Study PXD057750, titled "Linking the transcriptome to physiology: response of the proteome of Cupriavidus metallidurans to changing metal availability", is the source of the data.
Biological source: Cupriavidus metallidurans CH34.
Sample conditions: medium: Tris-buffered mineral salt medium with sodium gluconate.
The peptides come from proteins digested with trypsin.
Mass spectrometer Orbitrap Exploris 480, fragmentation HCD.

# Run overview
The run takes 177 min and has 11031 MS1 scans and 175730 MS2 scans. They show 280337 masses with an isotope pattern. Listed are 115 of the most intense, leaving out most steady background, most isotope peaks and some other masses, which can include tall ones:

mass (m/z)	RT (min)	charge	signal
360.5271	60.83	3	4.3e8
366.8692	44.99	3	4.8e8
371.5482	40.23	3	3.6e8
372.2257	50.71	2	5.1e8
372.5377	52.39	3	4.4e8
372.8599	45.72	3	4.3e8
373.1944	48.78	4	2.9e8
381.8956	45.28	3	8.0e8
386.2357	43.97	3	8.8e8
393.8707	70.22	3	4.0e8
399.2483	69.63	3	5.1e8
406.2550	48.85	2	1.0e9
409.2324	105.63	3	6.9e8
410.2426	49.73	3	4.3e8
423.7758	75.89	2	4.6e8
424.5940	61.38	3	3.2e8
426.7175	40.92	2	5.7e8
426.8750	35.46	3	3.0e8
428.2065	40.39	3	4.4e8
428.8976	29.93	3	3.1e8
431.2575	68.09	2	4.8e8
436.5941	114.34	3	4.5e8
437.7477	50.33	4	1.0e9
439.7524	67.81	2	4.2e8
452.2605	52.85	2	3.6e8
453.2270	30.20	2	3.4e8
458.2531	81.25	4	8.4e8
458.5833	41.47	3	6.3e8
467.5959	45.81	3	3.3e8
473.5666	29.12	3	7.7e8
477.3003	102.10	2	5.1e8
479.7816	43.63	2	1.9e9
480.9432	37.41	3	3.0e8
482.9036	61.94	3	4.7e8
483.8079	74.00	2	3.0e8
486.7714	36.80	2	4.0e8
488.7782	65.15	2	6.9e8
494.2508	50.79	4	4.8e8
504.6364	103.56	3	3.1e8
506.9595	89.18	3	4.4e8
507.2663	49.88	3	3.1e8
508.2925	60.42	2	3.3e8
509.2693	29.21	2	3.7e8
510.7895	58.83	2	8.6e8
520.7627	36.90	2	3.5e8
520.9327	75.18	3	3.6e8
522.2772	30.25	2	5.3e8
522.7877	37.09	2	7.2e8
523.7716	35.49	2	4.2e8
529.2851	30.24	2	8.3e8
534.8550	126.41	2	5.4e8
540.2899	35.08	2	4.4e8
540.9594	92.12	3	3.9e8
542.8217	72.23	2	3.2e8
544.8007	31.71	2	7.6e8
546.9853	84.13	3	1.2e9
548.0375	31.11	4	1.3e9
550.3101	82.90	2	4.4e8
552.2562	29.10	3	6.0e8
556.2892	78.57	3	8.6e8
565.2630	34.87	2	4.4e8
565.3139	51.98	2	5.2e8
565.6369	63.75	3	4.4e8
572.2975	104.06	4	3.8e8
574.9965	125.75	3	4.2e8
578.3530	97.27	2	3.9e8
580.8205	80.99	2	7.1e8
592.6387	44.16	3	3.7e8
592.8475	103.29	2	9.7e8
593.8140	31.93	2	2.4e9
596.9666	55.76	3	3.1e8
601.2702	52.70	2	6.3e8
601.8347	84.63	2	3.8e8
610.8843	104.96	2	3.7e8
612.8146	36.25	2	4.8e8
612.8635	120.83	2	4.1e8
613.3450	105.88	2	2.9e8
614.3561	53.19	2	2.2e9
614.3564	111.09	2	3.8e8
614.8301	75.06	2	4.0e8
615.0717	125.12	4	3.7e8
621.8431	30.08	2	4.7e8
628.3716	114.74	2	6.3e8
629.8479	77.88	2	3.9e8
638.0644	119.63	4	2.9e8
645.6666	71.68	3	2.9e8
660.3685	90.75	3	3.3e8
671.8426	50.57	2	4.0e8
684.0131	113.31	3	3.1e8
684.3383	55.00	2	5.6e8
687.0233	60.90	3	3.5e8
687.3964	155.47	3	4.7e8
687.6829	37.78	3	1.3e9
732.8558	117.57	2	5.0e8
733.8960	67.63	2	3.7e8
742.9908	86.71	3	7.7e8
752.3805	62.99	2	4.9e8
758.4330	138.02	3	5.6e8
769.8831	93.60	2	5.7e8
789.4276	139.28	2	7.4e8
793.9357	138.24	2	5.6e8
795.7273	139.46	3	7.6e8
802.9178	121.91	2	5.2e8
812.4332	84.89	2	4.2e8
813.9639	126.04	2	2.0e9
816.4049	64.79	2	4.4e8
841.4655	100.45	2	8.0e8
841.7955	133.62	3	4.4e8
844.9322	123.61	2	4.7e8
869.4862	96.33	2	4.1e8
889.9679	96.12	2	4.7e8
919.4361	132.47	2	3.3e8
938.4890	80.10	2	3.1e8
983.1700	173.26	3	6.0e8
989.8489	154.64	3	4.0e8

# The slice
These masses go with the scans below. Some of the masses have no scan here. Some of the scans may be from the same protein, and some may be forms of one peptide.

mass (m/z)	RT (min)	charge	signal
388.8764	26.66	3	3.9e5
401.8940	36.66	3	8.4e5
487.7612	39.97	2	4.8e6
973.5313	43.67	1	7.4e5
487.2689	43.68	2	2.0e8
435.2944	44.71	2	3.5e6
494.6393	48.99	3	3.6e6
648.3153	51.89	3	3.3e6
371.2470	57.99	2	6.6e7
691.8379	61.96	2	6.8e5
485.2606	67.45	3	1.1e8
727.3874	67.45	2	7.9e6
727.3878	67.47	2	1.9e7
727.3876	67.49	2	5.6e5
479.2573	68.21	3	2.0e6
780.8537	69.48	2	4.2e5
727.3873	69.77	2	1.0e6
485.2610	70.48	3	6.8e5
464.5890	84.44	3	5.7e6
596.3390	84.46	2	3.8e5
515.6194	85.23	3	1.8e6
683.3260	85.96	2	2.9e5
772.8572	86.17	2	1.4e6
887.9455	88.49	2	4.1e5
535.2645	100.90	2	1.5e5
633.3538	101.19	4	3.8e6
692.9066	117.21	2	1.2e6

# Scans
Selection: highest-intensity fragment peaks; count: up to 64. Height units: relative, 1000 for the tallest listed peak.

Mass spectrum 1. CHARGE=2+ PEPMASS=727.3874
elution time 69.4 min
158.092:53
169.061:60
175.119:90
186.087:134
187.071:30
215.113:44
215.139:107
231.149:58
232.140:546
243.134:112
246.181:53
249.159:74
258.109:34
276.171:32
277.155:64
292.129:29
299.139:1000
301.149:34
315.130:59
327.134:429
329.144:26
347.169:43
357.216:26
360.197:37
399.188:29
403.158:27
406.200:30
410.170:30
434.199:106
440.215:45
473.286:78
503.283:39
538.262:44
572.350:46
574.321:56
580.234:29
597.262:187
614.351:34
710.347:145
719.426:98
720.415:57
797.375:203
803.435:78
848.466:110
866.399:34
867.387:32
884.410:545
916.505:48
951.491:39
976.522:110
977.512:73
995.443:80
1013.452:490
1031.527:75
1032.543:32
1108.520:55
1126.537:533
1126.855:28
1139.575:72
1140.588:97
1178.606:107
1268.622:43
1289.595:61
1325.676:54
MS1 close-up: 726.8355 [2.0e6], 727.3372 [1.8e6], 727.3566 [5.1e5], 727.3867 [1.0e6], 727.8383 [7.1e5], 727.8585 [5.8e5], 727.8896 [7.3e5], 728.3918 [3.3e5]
First choice: KFFDITQAQEVK
Assignment confidence: strong, 90%
Could also be: nothing close
Ion assignments: 246.181: y2; 503.283: y4; 574.321: y5; 803.435: y7; 916.505: y8; 1031.527: y9; 1178.606: y10; 1325.676: y11; 276.171: b2; 538.262: b4; 951.491: b8; 357.216: y3-H2O
Likely interfering peptide: YYLESSLYSDGR (2+), giving 175.119: y1; 232.140: y2; 327.134: b2; 347.169: y3; 434.199: y4; 440.215: b3; 597.262: y5; 710.347: y6; 797.375: y7; 884.410: y8; 1013.452: y9; 1126.537: y10; 1289.595: y11

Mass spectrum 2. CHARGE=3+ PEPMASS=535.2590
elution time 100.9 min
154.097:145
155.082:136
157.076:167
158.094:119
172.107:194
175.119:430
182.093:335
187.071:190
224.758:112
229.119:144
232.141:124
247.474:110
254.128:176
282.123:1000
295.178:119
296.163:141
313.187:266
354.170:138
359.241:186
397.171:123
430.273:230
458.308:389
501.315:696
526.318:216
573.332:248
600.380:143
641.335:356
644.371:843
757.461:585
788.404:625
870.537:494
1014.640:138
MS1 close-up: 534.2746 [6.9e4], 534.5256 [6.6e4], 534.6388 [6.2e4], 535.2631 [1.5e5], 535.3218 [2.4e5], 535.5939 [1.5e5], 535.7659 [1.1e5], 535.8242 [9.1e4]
First choice: EVGEMLDDDVAALAR
Assignment confidence: strong, 90%
Could also be: nothing close
Ion assignments: 175.119: y1; 359.241: y3; 430.273: y4; 501.315: y5; 600.380: y6; 229.119: b2; 158.094: y1-NH3; 397.171: b4-H2O

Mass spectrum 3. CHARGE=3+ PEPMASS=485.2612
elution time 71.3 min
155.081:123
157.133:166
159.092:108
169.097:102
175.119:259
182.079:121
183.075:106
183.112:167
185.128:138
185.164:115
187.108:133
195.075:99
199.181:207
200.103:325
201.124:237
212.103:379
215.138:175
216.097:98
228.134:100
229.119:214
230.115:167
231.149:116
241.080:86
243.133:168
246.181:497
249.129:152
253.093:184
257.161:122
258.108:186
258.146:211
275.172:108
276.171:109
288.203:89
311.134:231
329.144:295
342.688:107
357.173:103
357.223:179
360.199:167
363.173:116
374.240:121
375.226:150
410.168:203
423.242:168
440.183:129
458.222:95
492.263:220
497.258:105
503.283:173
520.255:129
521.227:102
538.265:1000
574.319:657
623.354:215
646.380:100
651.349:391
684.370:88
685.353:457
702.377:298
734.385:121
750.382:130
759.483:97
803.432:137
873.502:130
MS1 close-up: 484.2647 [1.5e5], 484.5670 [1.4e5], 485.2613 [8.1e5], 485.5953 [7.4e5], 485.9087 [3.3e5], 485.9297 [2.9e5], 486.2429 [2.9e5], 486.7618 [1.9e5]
The same neutral mass as scan 1, at another charge, but 2 min later. Recurring here: scan 1's b2, b4, y2, y4, y5 and y7.
First choice: KFFDITQAQEVK
Assignment confidence: very strong, 99%
Could also be: nothing close
Ion assignments: 246.181: y2; 375.226: y3; 503.283: y4; 574.319: y5; 702.377: y6; 803.432: y7; 276.171: b2; 423.242: b3; 538.265: b4; 651.349: b5; 684.370: y6-H2O; 685.353: y6-NH3; 342.688: y6-H2O++; 520.255: b4-H2O; 734.385: b6-H2O; 623.354: a5; 311.134: AQE-H2O internal; 329.144: AQE internal; 410.168: FFD internal; 458.222: DITQ internal

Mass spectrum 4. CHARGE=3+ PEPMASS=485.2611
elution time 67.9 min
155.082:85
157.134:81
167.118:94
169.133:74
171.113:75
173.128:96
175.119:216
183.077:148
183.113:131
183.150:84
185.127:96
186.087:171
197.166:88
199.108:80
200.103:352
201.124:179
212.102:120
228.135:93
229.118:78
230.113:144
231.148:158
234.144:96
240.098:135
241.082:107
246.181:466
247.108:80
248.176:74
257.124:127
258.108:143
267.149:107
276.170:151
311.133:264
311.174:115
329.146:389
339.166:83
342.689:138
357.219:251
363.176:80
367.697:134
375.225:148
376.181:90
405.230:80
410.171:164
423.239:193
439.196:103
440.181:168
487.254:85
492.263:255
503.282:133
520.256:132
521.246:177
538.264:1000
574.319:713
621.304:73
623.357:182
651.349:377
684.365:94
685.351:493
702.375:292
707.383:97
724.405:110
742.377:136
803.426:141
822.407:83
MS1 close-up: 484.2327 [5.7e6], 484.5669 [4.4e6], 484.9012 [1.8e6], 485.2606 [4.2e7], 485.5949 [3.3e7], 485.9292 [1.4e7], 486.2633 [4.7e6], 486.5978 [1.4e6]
The same precursor as scan 3, but 3 min earlier. The peaks in common include scan 3's b4, b5, y2, y3, y4, y5, y6 and y7.
First choice: KFFDITQAQEVK
Assignment confidence: very strong, 99%
Could also be: nothing close
Ion assignments: 246.181: y2; 375.225: y3; 503.282: y4; 574.319: y5; 702.375: y6; 803.426: y7; 276.170: b2; 423.239: b3; 538.264: b4; 651.349: b5; 684.365: y6-H2O; 685.351: y6-NH3; 342.689: y6-H2O++; 405.230: b3-H2O; 520.256: b4-H2O; 367.697: b6-H2O++; 248.176: a2; 623.357: a5; 200.103: QA internal; 201.124: DI-CO internal; 212.102: TQ-H2O internal; 229.118: DI internal; 230.113: TQ internal; 240.098: QE-H2O internal; 258.108: QE internal; 311.133: AQE-H2O internal; 329.146: AQE internal; 410.171: FFD internal

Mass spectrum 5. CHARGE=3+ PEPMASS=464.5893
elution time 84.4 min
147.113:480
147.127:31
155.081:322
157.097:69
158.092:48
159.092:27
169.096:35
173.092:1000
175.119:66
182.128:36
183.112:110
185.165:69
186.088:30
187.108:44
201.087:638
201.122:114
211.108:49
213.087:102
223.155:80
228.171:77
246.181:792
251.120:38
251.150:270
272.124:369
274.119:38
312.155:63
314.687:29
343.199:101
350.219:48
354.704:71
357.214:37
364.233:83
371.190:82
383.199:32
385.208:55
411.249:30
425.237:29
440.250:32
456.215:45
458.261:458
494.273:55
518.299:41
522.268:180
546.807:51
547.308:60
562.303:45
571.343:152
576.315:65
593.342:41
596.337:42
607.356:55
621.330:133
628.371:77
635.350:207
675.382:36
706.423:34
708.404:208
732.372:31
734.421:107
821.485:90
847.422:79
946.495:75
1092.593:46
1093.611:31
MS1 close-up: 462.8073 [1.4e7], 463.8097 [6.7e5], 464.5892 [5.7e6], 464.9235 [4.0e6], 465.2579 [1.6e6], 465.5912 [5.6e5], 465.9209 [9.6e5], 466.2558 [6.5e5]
First choice: AEVGDVIHLPDVK
Assignment confidence: very strong, 99%
Could also be: nothing close
Ion assignments: 147.113: y1; 246.181: y2; 458.261: y4; 571.343: y5; 708.404: y6; 354.704: y6++; 821.485: y7; 411.249: y7++; 518.299: y9++; 1092.593: y10; 546.807: y10++; 596.337: y11++; 201.087: b2; 228.171: y2-H2O; 343.199: y3-H2O; 440.250: y4-H2O; 173.092: a2; 157.097: VG internal; 213.087: PD internal; 223.155: IH-CO internal; 251.150: IH internal; 272.124: VGD internal; 312.155: PDV internal; 350.219: VIH internal; 364.233: IHL internal; 371.190: VGDV internal; 385.208: GDVI internal; 425.237: LPDV internal; 547.308: y10++ M+1

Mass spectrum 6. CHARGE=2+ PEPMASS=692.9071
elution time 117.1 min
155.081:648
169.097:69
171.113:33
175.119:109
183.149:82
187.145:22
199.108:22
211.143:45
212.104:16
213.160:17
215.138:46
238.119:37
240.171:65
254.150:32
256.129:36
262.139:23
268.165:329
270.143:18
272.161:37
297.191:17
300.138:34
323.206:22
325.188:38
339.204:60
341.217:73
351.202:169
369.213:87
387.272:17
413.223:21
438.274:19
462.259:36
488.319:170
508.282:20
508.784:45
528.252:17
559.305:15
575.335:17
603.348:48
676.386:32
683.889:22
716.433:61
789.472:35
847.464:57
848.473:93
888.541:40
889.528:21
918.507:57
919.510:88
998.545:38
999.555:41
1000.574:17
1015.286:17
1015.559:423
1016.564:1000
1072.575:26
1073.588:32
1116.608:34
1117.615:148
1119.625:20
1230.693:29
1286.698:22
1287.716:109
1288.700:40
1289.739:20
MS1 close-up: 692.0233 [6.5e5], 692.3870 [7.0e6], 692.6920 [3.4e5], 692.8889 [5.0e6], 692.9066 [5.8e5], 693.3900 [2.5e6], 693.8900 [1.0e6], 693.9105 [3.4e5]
First choice: GTPLQVLTISIDK
Assignment confidence: strong, 85%
Could also be: nothing close
Ion assignments: 262.139: y2; 462.259: y4; 575.335: y5; 676.386: y6; 789.472: y7; 888.541: y8; 256.129: b3; 369.213: b4; 238.119: b3-H2O; 351.202: b4-H2O; 341.217: a4

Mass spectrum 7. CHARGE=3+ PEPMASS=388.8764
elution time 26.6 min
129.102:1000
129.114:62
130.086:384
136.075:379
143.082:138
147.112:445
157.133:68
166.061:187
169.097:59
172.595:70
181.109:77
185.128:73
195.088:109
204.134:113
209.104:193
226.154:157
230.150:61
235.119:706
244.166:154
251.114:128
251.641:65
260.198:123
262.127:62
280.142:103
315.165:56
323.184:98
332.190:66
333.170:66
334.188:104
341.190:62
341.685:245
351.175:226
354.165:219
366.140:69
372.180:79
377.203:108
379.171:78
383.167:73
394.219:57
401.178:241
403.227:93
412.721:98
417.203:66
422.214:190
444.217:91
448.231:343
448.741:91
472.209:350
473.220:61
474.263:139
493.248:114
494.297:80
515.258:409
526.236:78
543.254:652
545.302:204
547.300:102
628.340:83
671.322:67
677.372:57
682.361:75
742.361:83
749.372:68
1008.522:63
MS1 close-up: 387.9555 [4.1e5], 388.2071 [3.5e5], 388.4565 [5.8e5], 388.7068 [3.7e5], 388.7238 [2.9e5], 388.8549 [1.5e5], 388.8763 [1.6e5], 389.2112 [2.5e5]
First choice: HPHEAVAYLK
Assignment confidence: very strong, 99%
Could also be: nothing close
Ion assignments: 147.112: y1; 260.198: y2; 494.297: y4; 235.119: b2; 372.180: b3; 251.114: b4++; 671.322: b6; 742.361: b7; 129.102: y1-H2O; 130.086: y1-NH3; 354.165: b3-H2O; 444.217: b8-H2O++; 136.075: immonium Y

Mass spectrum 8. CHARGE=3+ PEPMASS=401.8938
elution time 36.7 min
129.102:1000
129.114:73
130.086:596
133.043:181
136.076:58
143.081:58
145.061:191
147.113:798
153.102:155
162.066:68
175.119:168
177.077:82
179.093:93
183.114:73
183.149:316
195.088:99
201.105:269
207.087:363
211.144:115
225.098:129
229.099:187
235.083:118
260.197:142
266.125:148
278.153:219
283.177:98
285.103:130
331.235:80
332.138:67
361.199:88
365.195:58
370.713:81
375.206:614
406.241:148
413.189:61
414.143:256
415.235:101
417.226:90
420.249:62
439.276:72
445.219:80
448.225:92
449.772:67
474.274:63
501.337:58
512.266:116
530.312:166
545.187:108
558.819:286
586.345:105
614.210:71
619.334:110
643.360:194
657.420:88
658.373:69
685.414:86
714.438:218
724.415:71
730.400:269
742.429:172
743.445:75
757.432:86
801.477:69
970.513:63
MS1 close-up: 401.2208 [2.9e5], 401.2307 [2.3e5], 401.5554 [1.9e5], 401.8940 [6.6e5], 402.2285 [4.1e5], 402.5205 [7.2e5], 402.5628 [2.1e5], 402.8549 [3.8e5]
First choice: SGFRPGKVPMK
Assignment confidence: very strong, 99%
Could also be: nothing close
Ion assignments: 147.113: y1; 278.153: y2; 375.206: y3; 474.274: y4; 530.312: y9++; 558.819: y10++; 145.061: b2; 448.225: b4; 730.400: b7; 415.235: b8++; 129.102: y1-H2O; 130.086: y1-NH3; 283.177: PGK internal; 361.199: GFR internal; 439.276: RPGK internal; 129.114: immonium R

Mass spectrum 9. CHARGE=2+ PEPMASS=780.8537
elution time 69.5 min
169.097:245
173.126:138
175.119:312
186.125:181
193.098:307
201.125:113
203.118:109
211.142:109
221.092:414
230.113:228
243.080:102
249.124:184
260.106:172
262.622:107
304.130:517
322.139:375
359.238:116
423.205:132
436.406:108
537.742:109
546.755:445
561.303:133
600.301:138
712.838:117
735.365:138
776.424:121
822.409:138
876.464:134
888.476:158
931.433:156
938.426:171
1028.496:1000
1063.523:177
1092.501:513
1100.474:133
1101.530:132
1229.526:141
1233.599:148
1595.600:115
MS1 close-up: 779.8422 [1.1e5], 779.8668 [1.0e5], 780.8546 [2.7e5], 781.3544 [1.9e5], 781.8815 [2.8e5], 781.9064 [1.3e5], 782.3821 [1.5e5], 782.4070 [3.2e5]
First choice: GYTFPATM(+15.99)DSDALR
Assignment confidence: strong, 90%
Could also be: nothing close
Ion assignments: 175.119: y1; 359.238: y3; 561.303: y5; 1092.501: y10; 546.755: y10++; 221.092: b2; 322.139: b3; 1028.496: y10-CH4SO; 537.742: y10-H2O++; 304.130: b3-H2O; 193.098: a2

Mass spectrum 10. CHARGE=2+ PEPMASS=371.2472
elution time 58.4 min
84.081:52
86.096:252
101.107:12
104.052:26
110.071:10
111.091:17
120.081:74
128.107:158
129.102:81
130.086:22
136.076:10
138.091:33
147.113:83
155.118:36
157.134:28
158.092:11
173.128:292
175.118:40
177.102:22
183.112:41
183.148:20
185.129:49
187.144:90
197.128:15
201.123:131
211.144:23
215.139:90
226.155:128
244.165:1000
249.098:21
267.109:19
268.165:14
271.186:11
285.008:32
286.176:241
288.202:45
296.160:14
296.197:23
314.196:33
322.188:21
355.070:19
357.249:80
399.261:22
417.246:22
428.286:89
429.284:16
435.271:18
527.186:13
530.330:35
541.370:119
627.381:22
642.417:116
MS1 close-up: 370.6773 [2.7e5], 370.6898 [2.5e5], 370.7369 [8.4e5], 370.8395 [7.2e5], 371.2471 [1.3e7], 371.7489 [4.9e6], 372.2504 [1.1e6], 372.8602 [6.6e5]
First choice: VTLAIPK
Assignment confidence: very strong, 99%
Could also be: nothing close
Ion assignments: 147.113: y1; 244.165: y2; 357.249: y3; 428.286: y4; 541.370: y5; 271.186: y5++; 642.417: y6; 201.123: b2; 129.102: y1-H2O; 130.086: y1-NH3; 226.155: y2-H2O; 183.112: b2-H2O; 296.197: b3-H2O; 173.128: a2; 157.134: LA-CO internal; 183.148: IP-CO internal; 185.129: LA internal; 187.144: TL-CO internal; 197.128: TL-H2O internal; 211.144: IP internal; 215.139: TL internal; 268.165: TLA-H2O internal; 286.176: TLA internal; 399.261: TLAI internal; 84.081: immonium K-NH3; 86.096: immonium L/I; 101.107: immonium K

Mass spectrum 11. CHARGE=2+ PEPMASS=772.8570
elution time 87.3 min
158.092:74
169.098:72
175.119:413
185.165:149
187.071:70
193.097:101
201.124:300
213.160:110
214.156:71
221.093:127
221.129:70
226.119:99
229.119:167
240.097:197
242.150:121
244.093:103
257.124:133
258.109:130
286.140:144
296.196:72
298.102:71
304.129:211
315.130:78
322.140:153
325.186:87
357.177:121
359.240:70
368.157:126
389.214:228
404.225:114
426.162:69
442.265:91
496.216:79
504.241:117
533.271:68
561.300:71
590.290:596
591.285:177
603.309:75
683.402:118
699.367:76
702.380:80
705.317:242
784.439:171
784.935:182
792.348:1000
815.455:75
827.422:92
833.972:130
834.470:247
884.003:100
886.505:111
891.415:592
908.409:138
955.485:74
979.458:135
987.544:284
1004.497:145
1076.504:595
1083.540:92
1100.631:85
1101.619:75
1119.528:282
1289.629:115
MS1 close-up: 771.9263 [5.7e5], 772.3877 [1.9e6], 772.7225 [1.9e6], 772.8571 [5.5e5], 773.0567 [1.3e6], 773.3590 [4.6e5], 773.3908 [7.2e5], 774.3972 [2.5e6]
Compared with scan 9, the neutral mass is about 15.99 Da lighter. Shared peaks include scan 9's b2, b3, y1, y3 and y5. Shifted by that mass: that scan's y10 to 1076.504.
First choice: GYTFPATMDSDALR
Assignment confidence: very strong, 99%
Could also be: nothing close
Ion assignments: 175.119: y1; 359.240: y3; 561.300: y5; 908.409: y8; 979.458: y9; 1076.504: y10; 221.093: b2; 322.140: b3; 158.092: y1-NH3; 304.129: b3-H2O; 193.097: a2
Likely interfering peptide: LSLQEQQQAGIDIVSDGEQTR (3+), giving 201.124: b2; 404.225: y3; 442.265: b4; 533.271: y4; 590.290: y5; 699.367: b6; 705.317: y6; 792.348: y7; 827.422: b7; 891.415: y8; 955.485: b8; 1004.497: y9; 1083.540: b10; 1119.528: y10; 1289.629: y12

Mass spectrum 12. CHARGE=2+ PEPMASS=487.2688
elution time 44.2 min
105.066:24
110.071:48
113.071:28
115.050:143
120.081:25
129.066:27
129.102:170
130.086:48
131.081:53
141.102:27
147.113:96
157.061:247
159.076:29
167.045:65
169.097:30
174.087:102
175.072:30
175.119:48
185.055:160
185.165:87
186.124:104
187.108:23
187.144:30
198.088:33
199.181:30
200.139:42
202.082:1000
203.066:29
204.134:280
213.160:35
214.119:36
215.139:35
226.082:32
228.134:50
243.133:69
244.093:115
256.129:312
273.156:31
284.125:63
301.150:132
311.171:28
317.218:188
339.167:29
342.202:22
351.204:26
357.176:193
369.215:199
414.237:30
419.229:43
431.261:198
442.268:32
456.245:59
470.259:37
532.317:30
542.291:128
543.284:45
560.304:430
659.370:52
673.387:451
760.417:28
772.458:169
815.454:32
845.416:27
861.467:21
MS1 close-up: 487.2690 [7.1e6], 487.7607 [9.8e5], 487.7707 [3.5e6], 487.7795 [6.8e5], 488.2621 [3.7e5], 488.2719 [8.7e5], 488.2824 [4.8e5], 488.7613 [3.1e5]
First choice: SNVIENLGK
Assignment confidence: very strong, 99%
Could also be: nothing close
Ion assignments: 147.113: y1; 204.134: y2; 317.218: y3; 431.261: y4; 560.304: y5; 673.387: y6; 772.458: y7; 202.082: b2; 301.150: b3; 414.237: b4; 129.102: y1-H2O; 130.086: y1-NH3; 186.124: y2-H2O; 187.108: y2-NH3; 542.291: y5-H2O; 185.055: b2-NH3; 284.125: b3-NH3; 174.087: a2; 273.156: a3; 185.165: VI-CO internal; 200.139: NL-CO internal; 213.160: VI internal; 214.119: NV internal; 215.139: IE-CO internal; 226.082: EN-H2O internal; 228.134: NL internal; 243.133: IE internal; 244.093: EN internal; 339.167: IEN-H2O internal; 342.202: VIE internal; 357.176: IEN internal; 456.245: NVIE internal; 470.259: IENL internal

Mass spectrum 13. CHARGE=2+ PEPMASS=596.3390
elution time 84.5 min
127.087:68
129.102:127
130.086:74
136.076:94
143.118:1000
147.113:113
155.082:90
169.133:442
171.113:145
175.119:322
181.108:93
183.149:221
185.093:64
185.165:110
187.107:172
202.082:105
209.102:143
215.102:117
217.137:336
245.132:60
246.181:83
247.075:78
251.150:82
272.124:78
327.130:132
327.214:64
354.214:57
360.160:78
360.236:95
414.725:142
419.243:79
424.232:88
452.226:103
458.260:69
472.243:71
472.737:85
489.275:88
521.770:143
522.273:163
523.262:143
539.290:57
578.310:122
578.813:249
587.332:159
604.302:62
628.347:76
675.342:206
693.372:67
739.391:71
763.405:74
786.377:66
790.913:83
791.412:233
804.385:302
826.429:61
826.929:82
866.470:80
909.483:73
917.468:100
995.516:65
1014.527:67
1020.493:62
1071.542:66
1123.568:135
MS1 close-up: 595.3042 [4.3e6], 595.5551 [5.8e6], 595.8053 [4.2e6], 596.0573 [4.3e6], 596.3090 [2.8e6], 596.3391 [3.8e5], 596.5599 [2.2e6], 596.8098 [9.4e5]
Against scan 5, this peptide measures about 200.08 Da lighter. Recurring here: that scan's y1, y2 and y4.
First choice: VGDVIHLPDVK
Assignment confidence: weak, 55%
Could also be: nothing close
Ion assignments: 147.113: y1; 246.181: y2; 458.260: y4; 272.124: b3; 130.086: y1-NH3; 129.102: a2; 587.332: parent-H2O++

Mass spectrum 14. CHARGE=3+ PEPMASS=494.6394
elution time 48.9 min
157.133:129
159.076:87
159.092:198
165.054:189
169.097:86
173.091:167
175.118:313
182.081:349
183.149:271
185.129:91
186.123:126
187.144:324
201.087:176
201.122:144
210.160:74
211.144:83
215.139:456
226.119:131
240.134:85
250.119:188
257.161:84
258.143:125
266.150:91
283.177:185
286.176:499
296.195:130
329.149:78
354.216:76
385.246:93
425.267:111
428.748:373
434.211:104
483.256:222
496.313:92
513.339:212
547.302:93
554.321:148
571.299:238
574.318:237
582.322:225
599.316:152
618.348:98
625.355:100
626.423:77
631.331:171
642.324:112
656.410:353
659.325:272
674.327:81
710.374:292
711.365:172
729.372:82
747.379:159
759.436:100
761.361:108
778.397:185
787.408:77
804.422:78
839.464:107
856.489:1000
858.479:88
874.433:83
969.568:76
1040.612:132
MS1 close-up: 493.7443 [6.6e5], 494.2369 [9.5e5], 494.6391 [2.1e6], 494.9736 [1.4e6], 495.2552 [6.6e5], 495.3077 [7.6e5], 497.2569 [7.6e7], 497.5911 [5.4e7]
First choice: KVTLAIPK(+57.02)AEVQK
Assignment confidence: weak, 40%
Could also be: nothing close
Ion assignments: 574.318: y5; 759.436: y6; 856.489: y7; 428.748: y7++; 969.568: y8; 1040.612: y9; 513.339: b5; 626.423: b6; 257.161: y2-H2O; 258.143: y2-NH3; 839.464: y7-NH3; 210.160: b2-H2O; 211.144: b2-NH3; 496.313: b5-NH3; 286.176: TLA internal; 354.216: PK(+57.02)A internal; 385.246: VTLA internal; 483.256: PK(+57.02)AE internal; 582.322: PK(+57.02)AEV internal

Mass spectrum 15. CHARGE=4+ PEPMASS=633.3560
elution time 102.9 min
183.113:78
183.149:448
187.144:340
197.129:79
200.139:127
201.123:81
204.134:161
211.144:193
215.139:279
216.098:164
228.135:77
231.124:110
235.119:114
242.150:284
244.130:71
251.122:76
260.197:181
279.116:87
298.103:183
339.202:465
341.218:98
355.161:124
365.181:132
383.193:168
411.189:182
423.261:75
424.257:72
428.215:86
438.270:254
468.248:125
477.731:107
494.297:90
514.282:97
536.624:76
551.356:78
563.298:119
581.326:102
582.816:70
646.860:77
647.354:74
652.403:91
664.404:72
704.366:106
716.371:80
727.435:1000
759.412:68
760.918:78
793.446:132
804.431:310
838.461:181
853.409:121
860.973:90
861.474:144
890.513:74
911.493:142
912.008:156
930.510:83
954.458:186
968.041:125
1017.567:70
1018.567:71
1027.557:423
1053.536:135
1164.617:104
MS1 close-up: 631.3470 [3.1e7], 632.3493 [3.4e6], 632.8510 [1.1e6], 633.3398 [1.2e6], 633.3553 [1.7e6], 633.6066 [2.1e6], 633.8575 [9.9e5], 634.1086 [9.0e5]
First choice: GTPLQVLTISIDKHPHEAVAYLK
Assignment confidence: very strong, 99%
Could also be: nothing close
Ion assignments: 260.197: y2; 423.261: y3; 494.297: y4; 664.404: y6; 793.446: y7; 930.510: y8; 1027.557: y9; 514.282: y9++; 1164.617: y10; 582.816: y10++; 646.860: y11++; 704.366: y12++; 760.918: y13++; 804.431: y14++; 536.624: y14+++; 860.973: y15++; 911.493: y16++; 968.041: y17++; 1017.567: y18++; 228.135: a3; 242.150: AVA internal; 339.202: PLQ internal; 341.218: LQV internal; 438.270: PLQV internal; 551.356: PLQVL internal; 652.403: PLQVLT internal; 861.474: y15++ M+1

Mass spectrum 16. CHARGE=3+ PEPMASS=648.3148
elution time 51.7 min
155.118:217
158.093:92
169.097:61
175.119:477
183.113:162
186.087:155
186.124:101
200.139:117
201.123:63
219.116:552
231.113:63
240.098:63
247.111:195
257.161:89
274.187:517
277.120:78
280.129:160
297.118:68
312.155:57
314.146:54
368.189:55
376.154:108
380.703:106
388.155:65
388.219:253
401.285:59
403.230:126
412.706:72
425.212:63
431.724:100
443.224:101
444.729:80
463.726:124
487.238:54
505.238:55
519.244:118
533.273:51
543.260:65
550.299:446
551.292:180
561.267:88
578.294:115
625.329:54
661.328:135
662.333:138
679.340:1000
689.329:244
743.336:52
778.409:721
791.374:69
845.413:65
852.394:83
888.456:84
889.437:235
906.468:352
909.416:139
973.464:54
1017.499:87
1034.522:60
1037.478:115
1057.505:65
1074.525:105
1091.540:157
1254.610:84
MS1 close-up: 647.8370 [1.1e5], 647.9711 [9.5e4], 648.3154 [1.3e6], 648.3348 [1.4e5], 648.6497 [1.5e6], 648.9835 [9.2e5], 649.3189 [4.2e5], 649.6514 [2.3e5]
First choice: M(+15.99)VEK(+57.02)QYGQQVEFEVR
Assignment confidence: moderate, 75%
Could also be: nothing close
Ion assignments: 175.119: y1; 274.187: y2; 403.230: y3; 550.299: y4; 679.340: y5; 778.409: y6; 906.468: y7; 1034.522: y8; 1091.540: y9; 1254.610: y10; 247.111: b2; 376.154: b3; 561.267: b4; 689.329: b5; 852.394: b6; 909.416: b7; 1037.478: b8; 519.244: b8++; 158.093: y1-NH3; 257.161: y2-NH3; 533.273: y4-NH3; 661.328: y5-H2O; 380.703: y6-H2O++; 888.456: y7-H2O; 889.437: y7-NH3; 444.729: y7-H2O++; 1017.499: y8-NH3; 1074.525: y9-NH3; 183.113: b2-CH4SO; 312.155: b3-CH4SO; 543.260: b4-H2O; 625.329: b5-CH4SO; 845.413: b7-CH4SO; 219.116: a2; 186.087: GQ internal; 277.120: EF internal; 314.146: GQQ internal; 425.212: EK(+57.02)Q-H2O internal; 443.224: EK(+57.02)Q internal

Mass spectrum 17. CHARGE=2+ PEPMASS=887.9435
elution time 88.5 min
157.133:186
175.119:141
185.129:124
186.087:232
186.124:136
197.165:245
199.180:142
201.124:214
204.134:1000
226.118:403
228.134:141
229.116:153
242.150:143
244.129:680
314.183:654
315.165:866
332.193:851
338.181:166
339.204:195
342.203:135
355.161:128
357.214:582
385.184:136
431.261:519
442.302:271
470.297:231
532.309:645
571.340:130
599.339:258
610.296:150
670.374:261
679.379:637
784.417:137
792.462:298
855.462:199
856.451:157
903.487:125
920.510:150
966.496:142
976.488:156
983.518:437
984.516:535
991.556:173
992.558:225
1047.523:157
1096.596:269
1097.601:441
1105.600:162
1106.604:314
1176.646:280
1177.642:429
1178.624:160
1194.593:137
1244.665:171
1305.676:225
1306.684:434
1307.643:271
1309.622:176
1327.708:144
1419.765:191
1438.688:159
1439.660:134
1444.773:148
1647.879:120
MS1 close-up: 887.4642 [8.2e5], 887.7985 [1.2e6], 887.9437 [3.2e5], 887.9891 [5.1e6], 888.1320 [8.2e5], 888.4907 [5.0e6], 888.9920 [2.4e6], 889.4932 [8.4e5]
First choice: none found
Some peaks fit a peptide that may have been co-isolated: KDLLEANAQIFTVQGK (2+), giving 204.134: y2; 244.129: b2; 332.193: y3; 357.214: b3; 431.261: y4; 470.297: b4; 532.309: y5; 599.339: b5; 670.374: b6; 679.379: y6; 784.417: b7; 792.462: y7; 855.462: b8; 983.518: b9; 991.556: y9; 1096.596: b10; 1105.600: y10; 1305.676: y12

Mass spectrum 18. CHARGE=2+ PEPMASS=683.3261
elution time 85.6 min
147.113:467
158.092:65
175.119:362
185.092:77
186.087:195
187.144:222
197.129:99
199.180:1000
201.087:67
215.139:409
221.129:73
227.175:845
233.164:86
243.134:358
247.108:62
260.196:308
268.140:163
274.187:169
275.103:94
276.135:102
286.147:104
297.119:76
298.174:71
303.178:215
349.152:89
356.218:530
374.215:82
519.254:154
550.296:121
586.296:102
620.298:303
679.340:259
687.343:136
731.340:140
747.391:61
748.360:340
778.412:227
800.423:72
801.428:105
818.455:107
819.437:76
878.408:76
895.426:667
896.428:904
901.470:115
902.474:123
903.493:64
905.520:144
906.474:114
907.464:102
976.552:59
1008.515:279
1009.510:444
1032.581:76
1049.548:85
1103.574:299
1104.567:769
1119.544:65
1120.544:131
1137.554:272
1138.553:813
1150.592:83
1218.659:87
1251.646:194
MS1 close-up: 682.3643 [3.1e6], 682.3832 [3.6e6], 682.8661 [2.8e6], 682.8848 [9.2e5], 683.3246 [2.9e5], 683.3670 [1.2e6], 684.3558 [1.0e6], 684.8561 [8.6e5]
First choice: (-17.03)-QYGQQVEFEVR
Assignment confidence: strong, 90%
Could also be: nothing close
Ion assignments: 175.119: y1; 274.187: y2; 550.296: y4; 679.340: y5; 778.412: y6; 906.474: y7; 275.103: b2; 158.092: y1-NH3; 247.108: a2

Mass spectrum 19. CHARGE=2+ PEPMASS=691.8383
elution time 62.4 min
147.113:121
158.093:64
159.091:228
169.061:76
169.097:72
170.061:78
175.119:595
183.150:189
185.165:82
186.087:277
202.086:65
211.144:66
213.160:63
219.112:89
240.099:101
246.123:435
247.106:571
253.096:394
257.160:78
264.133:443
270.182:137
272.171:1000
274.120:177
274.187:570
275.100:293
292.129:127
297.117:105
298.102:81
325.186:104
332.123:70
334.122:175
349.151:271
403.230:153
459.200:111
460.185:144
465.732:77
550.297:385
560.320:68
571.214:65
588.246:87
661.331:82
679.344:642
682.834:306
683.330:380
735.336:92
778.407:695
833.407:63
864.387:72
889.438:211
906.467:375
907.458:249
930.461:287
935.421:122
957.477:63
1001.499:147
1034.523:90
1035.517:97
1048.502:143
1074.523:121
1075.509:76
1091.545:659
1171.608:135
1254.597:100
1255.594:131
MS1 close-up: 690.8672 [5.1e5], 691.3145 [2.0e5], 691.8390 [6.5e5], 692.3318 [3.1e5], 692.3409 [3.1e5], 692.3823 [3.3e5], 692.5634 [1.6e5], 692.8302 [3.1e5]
Relative to scan 18, this peptide measures about 17.02 Da heavier. Recurring here: scan 18's y1, y2, y4, y5, y6 and y7. Shifted by that mass: that scan's b2 to 292.129.
First choice: QYGQQVEFEVR
Assignment confidence: very strong, 99%
Could also be: nothing close
Ion assignments: 175.119: y1; 274.187: y2; 403.230: y3; 550.297: y4; 679.344: y5; 778.407: y6; 906.467: y7; 1034.523: y8; 1091.545: y9; 292.129: b2; 349.151: b3; 158.093: y1-NH3; 257.160: y2-NH3; 661.331: y5-H2O; 889.438: y7-NH3; 1074.523: y9-NH3; 274.120: b2-H2O; 275.100: b2-NH3; 332.123: b3-NH3; 459.200: b4-H2O; 460.185: b4-NH3; 588.246: b5-NH3; 264.133: a2; 682.834: parent-H2O++; 683.330: parent-NH3++; 186.087: GQ internal

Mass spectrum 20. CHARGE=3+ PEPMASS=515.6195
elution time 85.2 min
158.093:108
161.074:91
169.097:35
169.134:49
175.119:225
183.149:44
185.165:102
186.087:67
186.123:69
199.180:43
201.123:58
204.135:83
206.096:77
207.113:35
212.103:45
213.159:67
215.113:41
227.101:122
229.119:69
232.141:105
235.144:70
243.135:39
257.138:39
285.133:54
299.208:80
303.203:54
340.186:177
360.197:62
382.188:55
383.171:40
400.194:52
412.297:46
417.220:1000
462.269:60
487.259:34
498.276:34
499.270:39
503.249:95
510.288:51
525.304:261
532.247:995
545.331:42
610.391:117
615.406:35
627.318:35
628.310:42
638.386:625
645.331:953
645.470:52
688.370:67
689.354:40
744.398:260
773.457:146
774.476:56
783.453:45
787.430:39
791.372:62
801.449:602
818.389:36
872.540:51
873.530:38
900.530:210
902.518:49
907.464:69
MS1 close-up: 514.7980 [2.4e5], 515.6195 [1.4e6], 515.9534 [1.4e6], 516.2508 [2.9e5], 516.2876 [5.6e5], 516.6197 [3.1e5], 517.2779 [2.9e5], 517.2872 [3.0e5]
First choice: KGLPELYVLDGQGR
Assignment confidence: very strong, 99%
Could also be: nothing close
Ion assignments: 175.119: y1; 232.141: y2; 360.197: y3; 417.220: y4; 532.247: y5; 645.331: y6; 744.398: y7; 907.464: y8; 186.123: b2; 299.208: b3; 525.304: b5; 638.386: b6; 801.449: b7; 158.093: y1-NH3; 215.113: y2-NH3; 400.194: y4-NH3; 627.318: y6-H2O; 628.310: y6-NH3; 169.097: b2-NH3; 610.391: a6; 773.457: a7; 185.165: VL-CO internal; 186.087: GQ internal; 201.123: LD-CO internal; 213.159: VL internal; 227.101: PE internal; 229.119: LD internal; 243.135: EL internal; 340.186: LPE internal; 503.249: PELY internal

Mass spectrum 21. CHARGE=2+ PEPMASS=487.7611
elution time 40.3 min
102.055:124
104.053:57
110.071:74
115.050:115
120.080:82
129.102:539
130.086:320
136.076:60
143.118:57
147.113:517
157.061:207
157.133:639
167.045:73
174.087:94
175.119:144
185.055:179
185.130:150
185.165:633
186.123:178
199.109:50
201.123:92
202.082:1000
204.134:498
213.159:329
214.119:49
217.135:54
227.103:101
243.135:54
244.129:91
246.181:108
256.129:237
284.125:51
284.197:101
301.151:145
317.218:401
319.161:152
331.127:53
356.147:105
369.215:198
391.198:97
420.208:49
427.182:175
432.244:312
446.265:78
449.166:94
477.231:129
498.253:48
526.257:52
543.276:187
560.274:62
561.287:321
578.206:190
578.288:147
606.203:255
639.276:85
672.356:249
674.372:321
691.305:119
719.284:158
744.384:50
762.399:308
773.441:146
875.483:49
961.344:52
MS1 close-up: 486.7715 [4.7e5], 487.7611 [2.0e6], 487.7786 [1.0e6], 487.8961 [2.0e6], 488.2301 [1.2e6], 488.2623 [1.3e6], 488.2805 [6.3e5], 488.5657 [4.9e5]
Relative to scan 12, this peptide measures about 0.98 Da heavier. The peaks in common include that scan's b2, b3, y1, y2 and y3. Moved by the same mass: that scan's y4 to 432.244, y5 to 561.287, y6 to 674.372, y7 to 773.441.
First choice: SNVIEN(+0.98)LGK
Assignment confidence: very strong, 99%
Could also be: nothing close
Ion assignments: 147.113: y1; 204.134: y2; 317.218: y3; 432.244: y4; 561.287: y5; 674.372: y6; 773.441: y7; 202.082: b2; 301.151: b3; 543.276: b5; 129.102: y1-H2O; 130.086: y1-NH3; 186.123: y2-H2O; 185.055: b2-NH3; 284.125: b3-NH3; 174.087: a2; 102.055: immonium E

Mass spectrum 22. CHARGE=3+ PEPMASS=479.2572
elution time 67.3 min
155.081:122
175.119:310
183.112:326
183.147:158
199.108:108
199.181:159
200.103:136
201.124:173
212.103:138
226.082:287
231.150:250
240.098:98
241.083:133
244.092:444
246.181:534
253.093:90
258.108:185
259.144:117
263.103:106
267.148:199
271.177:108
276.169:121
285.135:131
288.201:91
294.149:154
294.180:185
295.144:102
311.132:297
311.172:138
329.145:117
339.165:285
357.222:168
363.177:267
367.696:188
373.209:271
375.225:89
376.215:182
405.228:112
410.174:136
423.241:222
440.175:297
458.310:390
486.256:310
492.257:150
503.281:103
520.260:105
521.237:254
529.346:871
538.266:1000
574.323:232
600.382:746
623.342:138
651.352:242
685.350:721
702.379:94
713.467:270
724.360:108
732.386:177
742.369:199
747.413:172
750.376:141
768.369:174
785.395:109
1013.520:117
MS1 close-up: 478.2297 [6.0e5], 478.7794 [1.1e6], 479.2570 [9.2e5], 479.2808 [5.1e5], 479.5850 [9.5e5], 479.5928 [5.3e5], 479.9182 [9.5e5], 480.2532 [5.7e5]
Compared with scan 1, the neutral mass is about 18.01 Da lighter. Recurring here: scan 1's b2, b4, y2, y4 and y5. Shifted by that mass: that scan's y9 to 1013.520.
First choice: KFFDIT(-18.01)QAQEVK
Assignment confidence: strong, 90%
Could also be: nothing close
Ion assignments: 246.181: y2; 375.225: y3; 503.281: y4; 574.323: y5; 702.379: y6; 1013.520: y9; 276.169: b2; 423.241: b3; 538.266: b4; 651.352: b5; 367.696: b6++; 486.256: y4-NH3; 685.350: y6-NH3; 259.144: b2-NH3; 405.228: b3-H2O; 520.260: b4-H2O; 521.237: b4-NH3; 311.132: AQE-H2O internal; 329.145: AQE internal; 410.174: FFD internal

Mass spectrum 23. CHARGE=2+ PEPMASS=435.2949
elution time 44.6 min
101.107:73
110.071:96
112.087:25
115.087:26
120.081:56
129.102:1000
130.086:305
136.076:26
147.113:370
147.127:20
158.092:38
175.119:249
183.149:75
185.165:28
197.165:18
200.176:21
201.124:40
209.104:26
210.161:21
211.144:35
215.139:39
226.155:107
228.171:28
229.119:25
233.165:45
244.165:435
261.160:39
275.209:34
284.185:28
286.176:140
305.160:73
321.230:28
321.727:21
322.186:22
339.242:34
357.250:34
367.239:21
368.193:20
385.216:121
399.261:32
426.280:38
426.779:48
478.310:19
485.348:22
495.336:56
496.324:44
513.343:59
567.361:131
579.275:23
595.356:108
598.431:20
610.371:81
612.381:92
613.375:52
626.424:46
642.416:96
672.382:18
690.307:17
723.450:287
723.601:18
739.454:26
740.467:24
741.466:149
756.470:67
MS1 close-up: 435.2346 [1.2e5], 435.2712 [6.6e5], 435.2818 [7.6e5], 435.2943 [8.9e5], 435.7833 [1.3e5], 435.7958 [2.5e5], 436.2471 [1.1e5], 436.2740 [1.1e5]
Relative to scan 10, this peptide measures about 128.10 Da heavier. Shared peaks include that scan's y1, y2, y3 and y6.
First choice: KVTLAIPK
Assignment confidence: very strong, 99%
Could also be: nothing close
Ion assignments: 147.113: y1; 244.165: y2; 357.250: y3; 642.416: y6; 228.171: b2; 513.343: b5; 626.424: b6; 129.102: y1-H2O; 130.086: y1-NH3; 226.155: y2-H2O; 339.242: y3-H2O; 210.161: b2-H2O; 211.144: b2-NH3; 101.107: a1; 200.176: a2; 485.348: a5; 598.431: a6; 426.779: parent-NH3++; 286.176: TLA internal; 399.261: TLAI internal

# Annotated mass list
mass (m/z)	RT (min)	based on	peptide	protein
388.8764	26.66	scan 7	HPHEAVAYLK	dsbX
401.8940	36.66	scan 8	SGFRPGKVPMK	tig
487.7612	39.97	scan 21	SNVIEN(+0.98)LGK	tig
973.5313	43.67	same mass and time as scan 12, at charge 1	SNVIENLGK	tig
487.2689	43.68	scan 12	SNVIENLGK	tig
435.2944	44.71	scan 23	KVTLAIPK	tig
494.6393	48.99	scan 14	KVTLAIPK(+57.02)AEVQK (only a guess)	tig, if the peptide is right
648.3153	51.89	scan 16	M(+15.99)VEK(+57.02)QYGQQVEFEVR (uncertain)	tig, if the peptide is right
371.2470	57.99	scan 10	VTLAIPK	tig
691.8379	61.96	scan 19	QYGQQVEFEVR	tig
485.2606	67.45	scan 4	KFFDITQAQEVK	tig
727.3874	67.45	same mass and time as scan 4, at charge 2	KFFDITQAQEVK	tig
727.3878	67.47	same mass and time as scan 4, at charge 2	KFFDITQAQEVK	tig
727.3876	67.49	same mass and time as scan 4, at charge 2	KFFDITQAQEVK	tig
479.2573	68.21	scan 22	KFFDIT(-18.01)QAQEVK	tig
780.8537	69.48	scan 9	GYTFPATM(+15.99)DSDALR	dsbX
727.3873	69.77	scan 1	KFFDITQAQEVK	tig
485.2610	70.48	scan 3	KFFDITQAQEVK	tig
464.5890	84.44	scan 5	AEVGDVIHLPDVK	dsbX
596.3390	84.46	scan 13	VGDVIHLPDVK (uncertain)	dsbX, if the peptide is right
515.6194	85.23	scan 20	KGLPELYVLDGQGR	dsbX
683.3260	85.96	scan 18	(-17.03)-QYGQQVEFEVR	tig
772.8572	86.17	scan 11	GYTFPATMDSDALR	dsbX
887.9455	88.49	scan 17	unassigned	-
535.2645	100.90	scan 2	EVGEMLDDDVAALAR	dsbX
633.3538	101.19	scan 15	GTPLQVLTISIDKHPHEAVAYLK	dsbX
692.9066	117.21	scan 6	GTPLQVLTISIDK	dsbX

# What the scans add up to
- Scans 1, 3, 4, 8, 10, 12, 18, 19, 21, 22 and 23: 6 peptides of Trigger factor (tig, Q1LM61). These scans cover residues 2-10, 14-21, 42-52, 57-67 and 74-85 of its 449 residues. Scans 14 and 16 may belong here too.
- Scans 2, 5, 6, 7, 9, 11, 15 and 20: 7 peptides of Thiol-disulfide isomerase-like protein (dsbX, Q1LHT6). These scans cover residues 28-40, 85-107, 110-123, 130-143 and 148-162 of its 166 residues. Scan 13 may belong here too.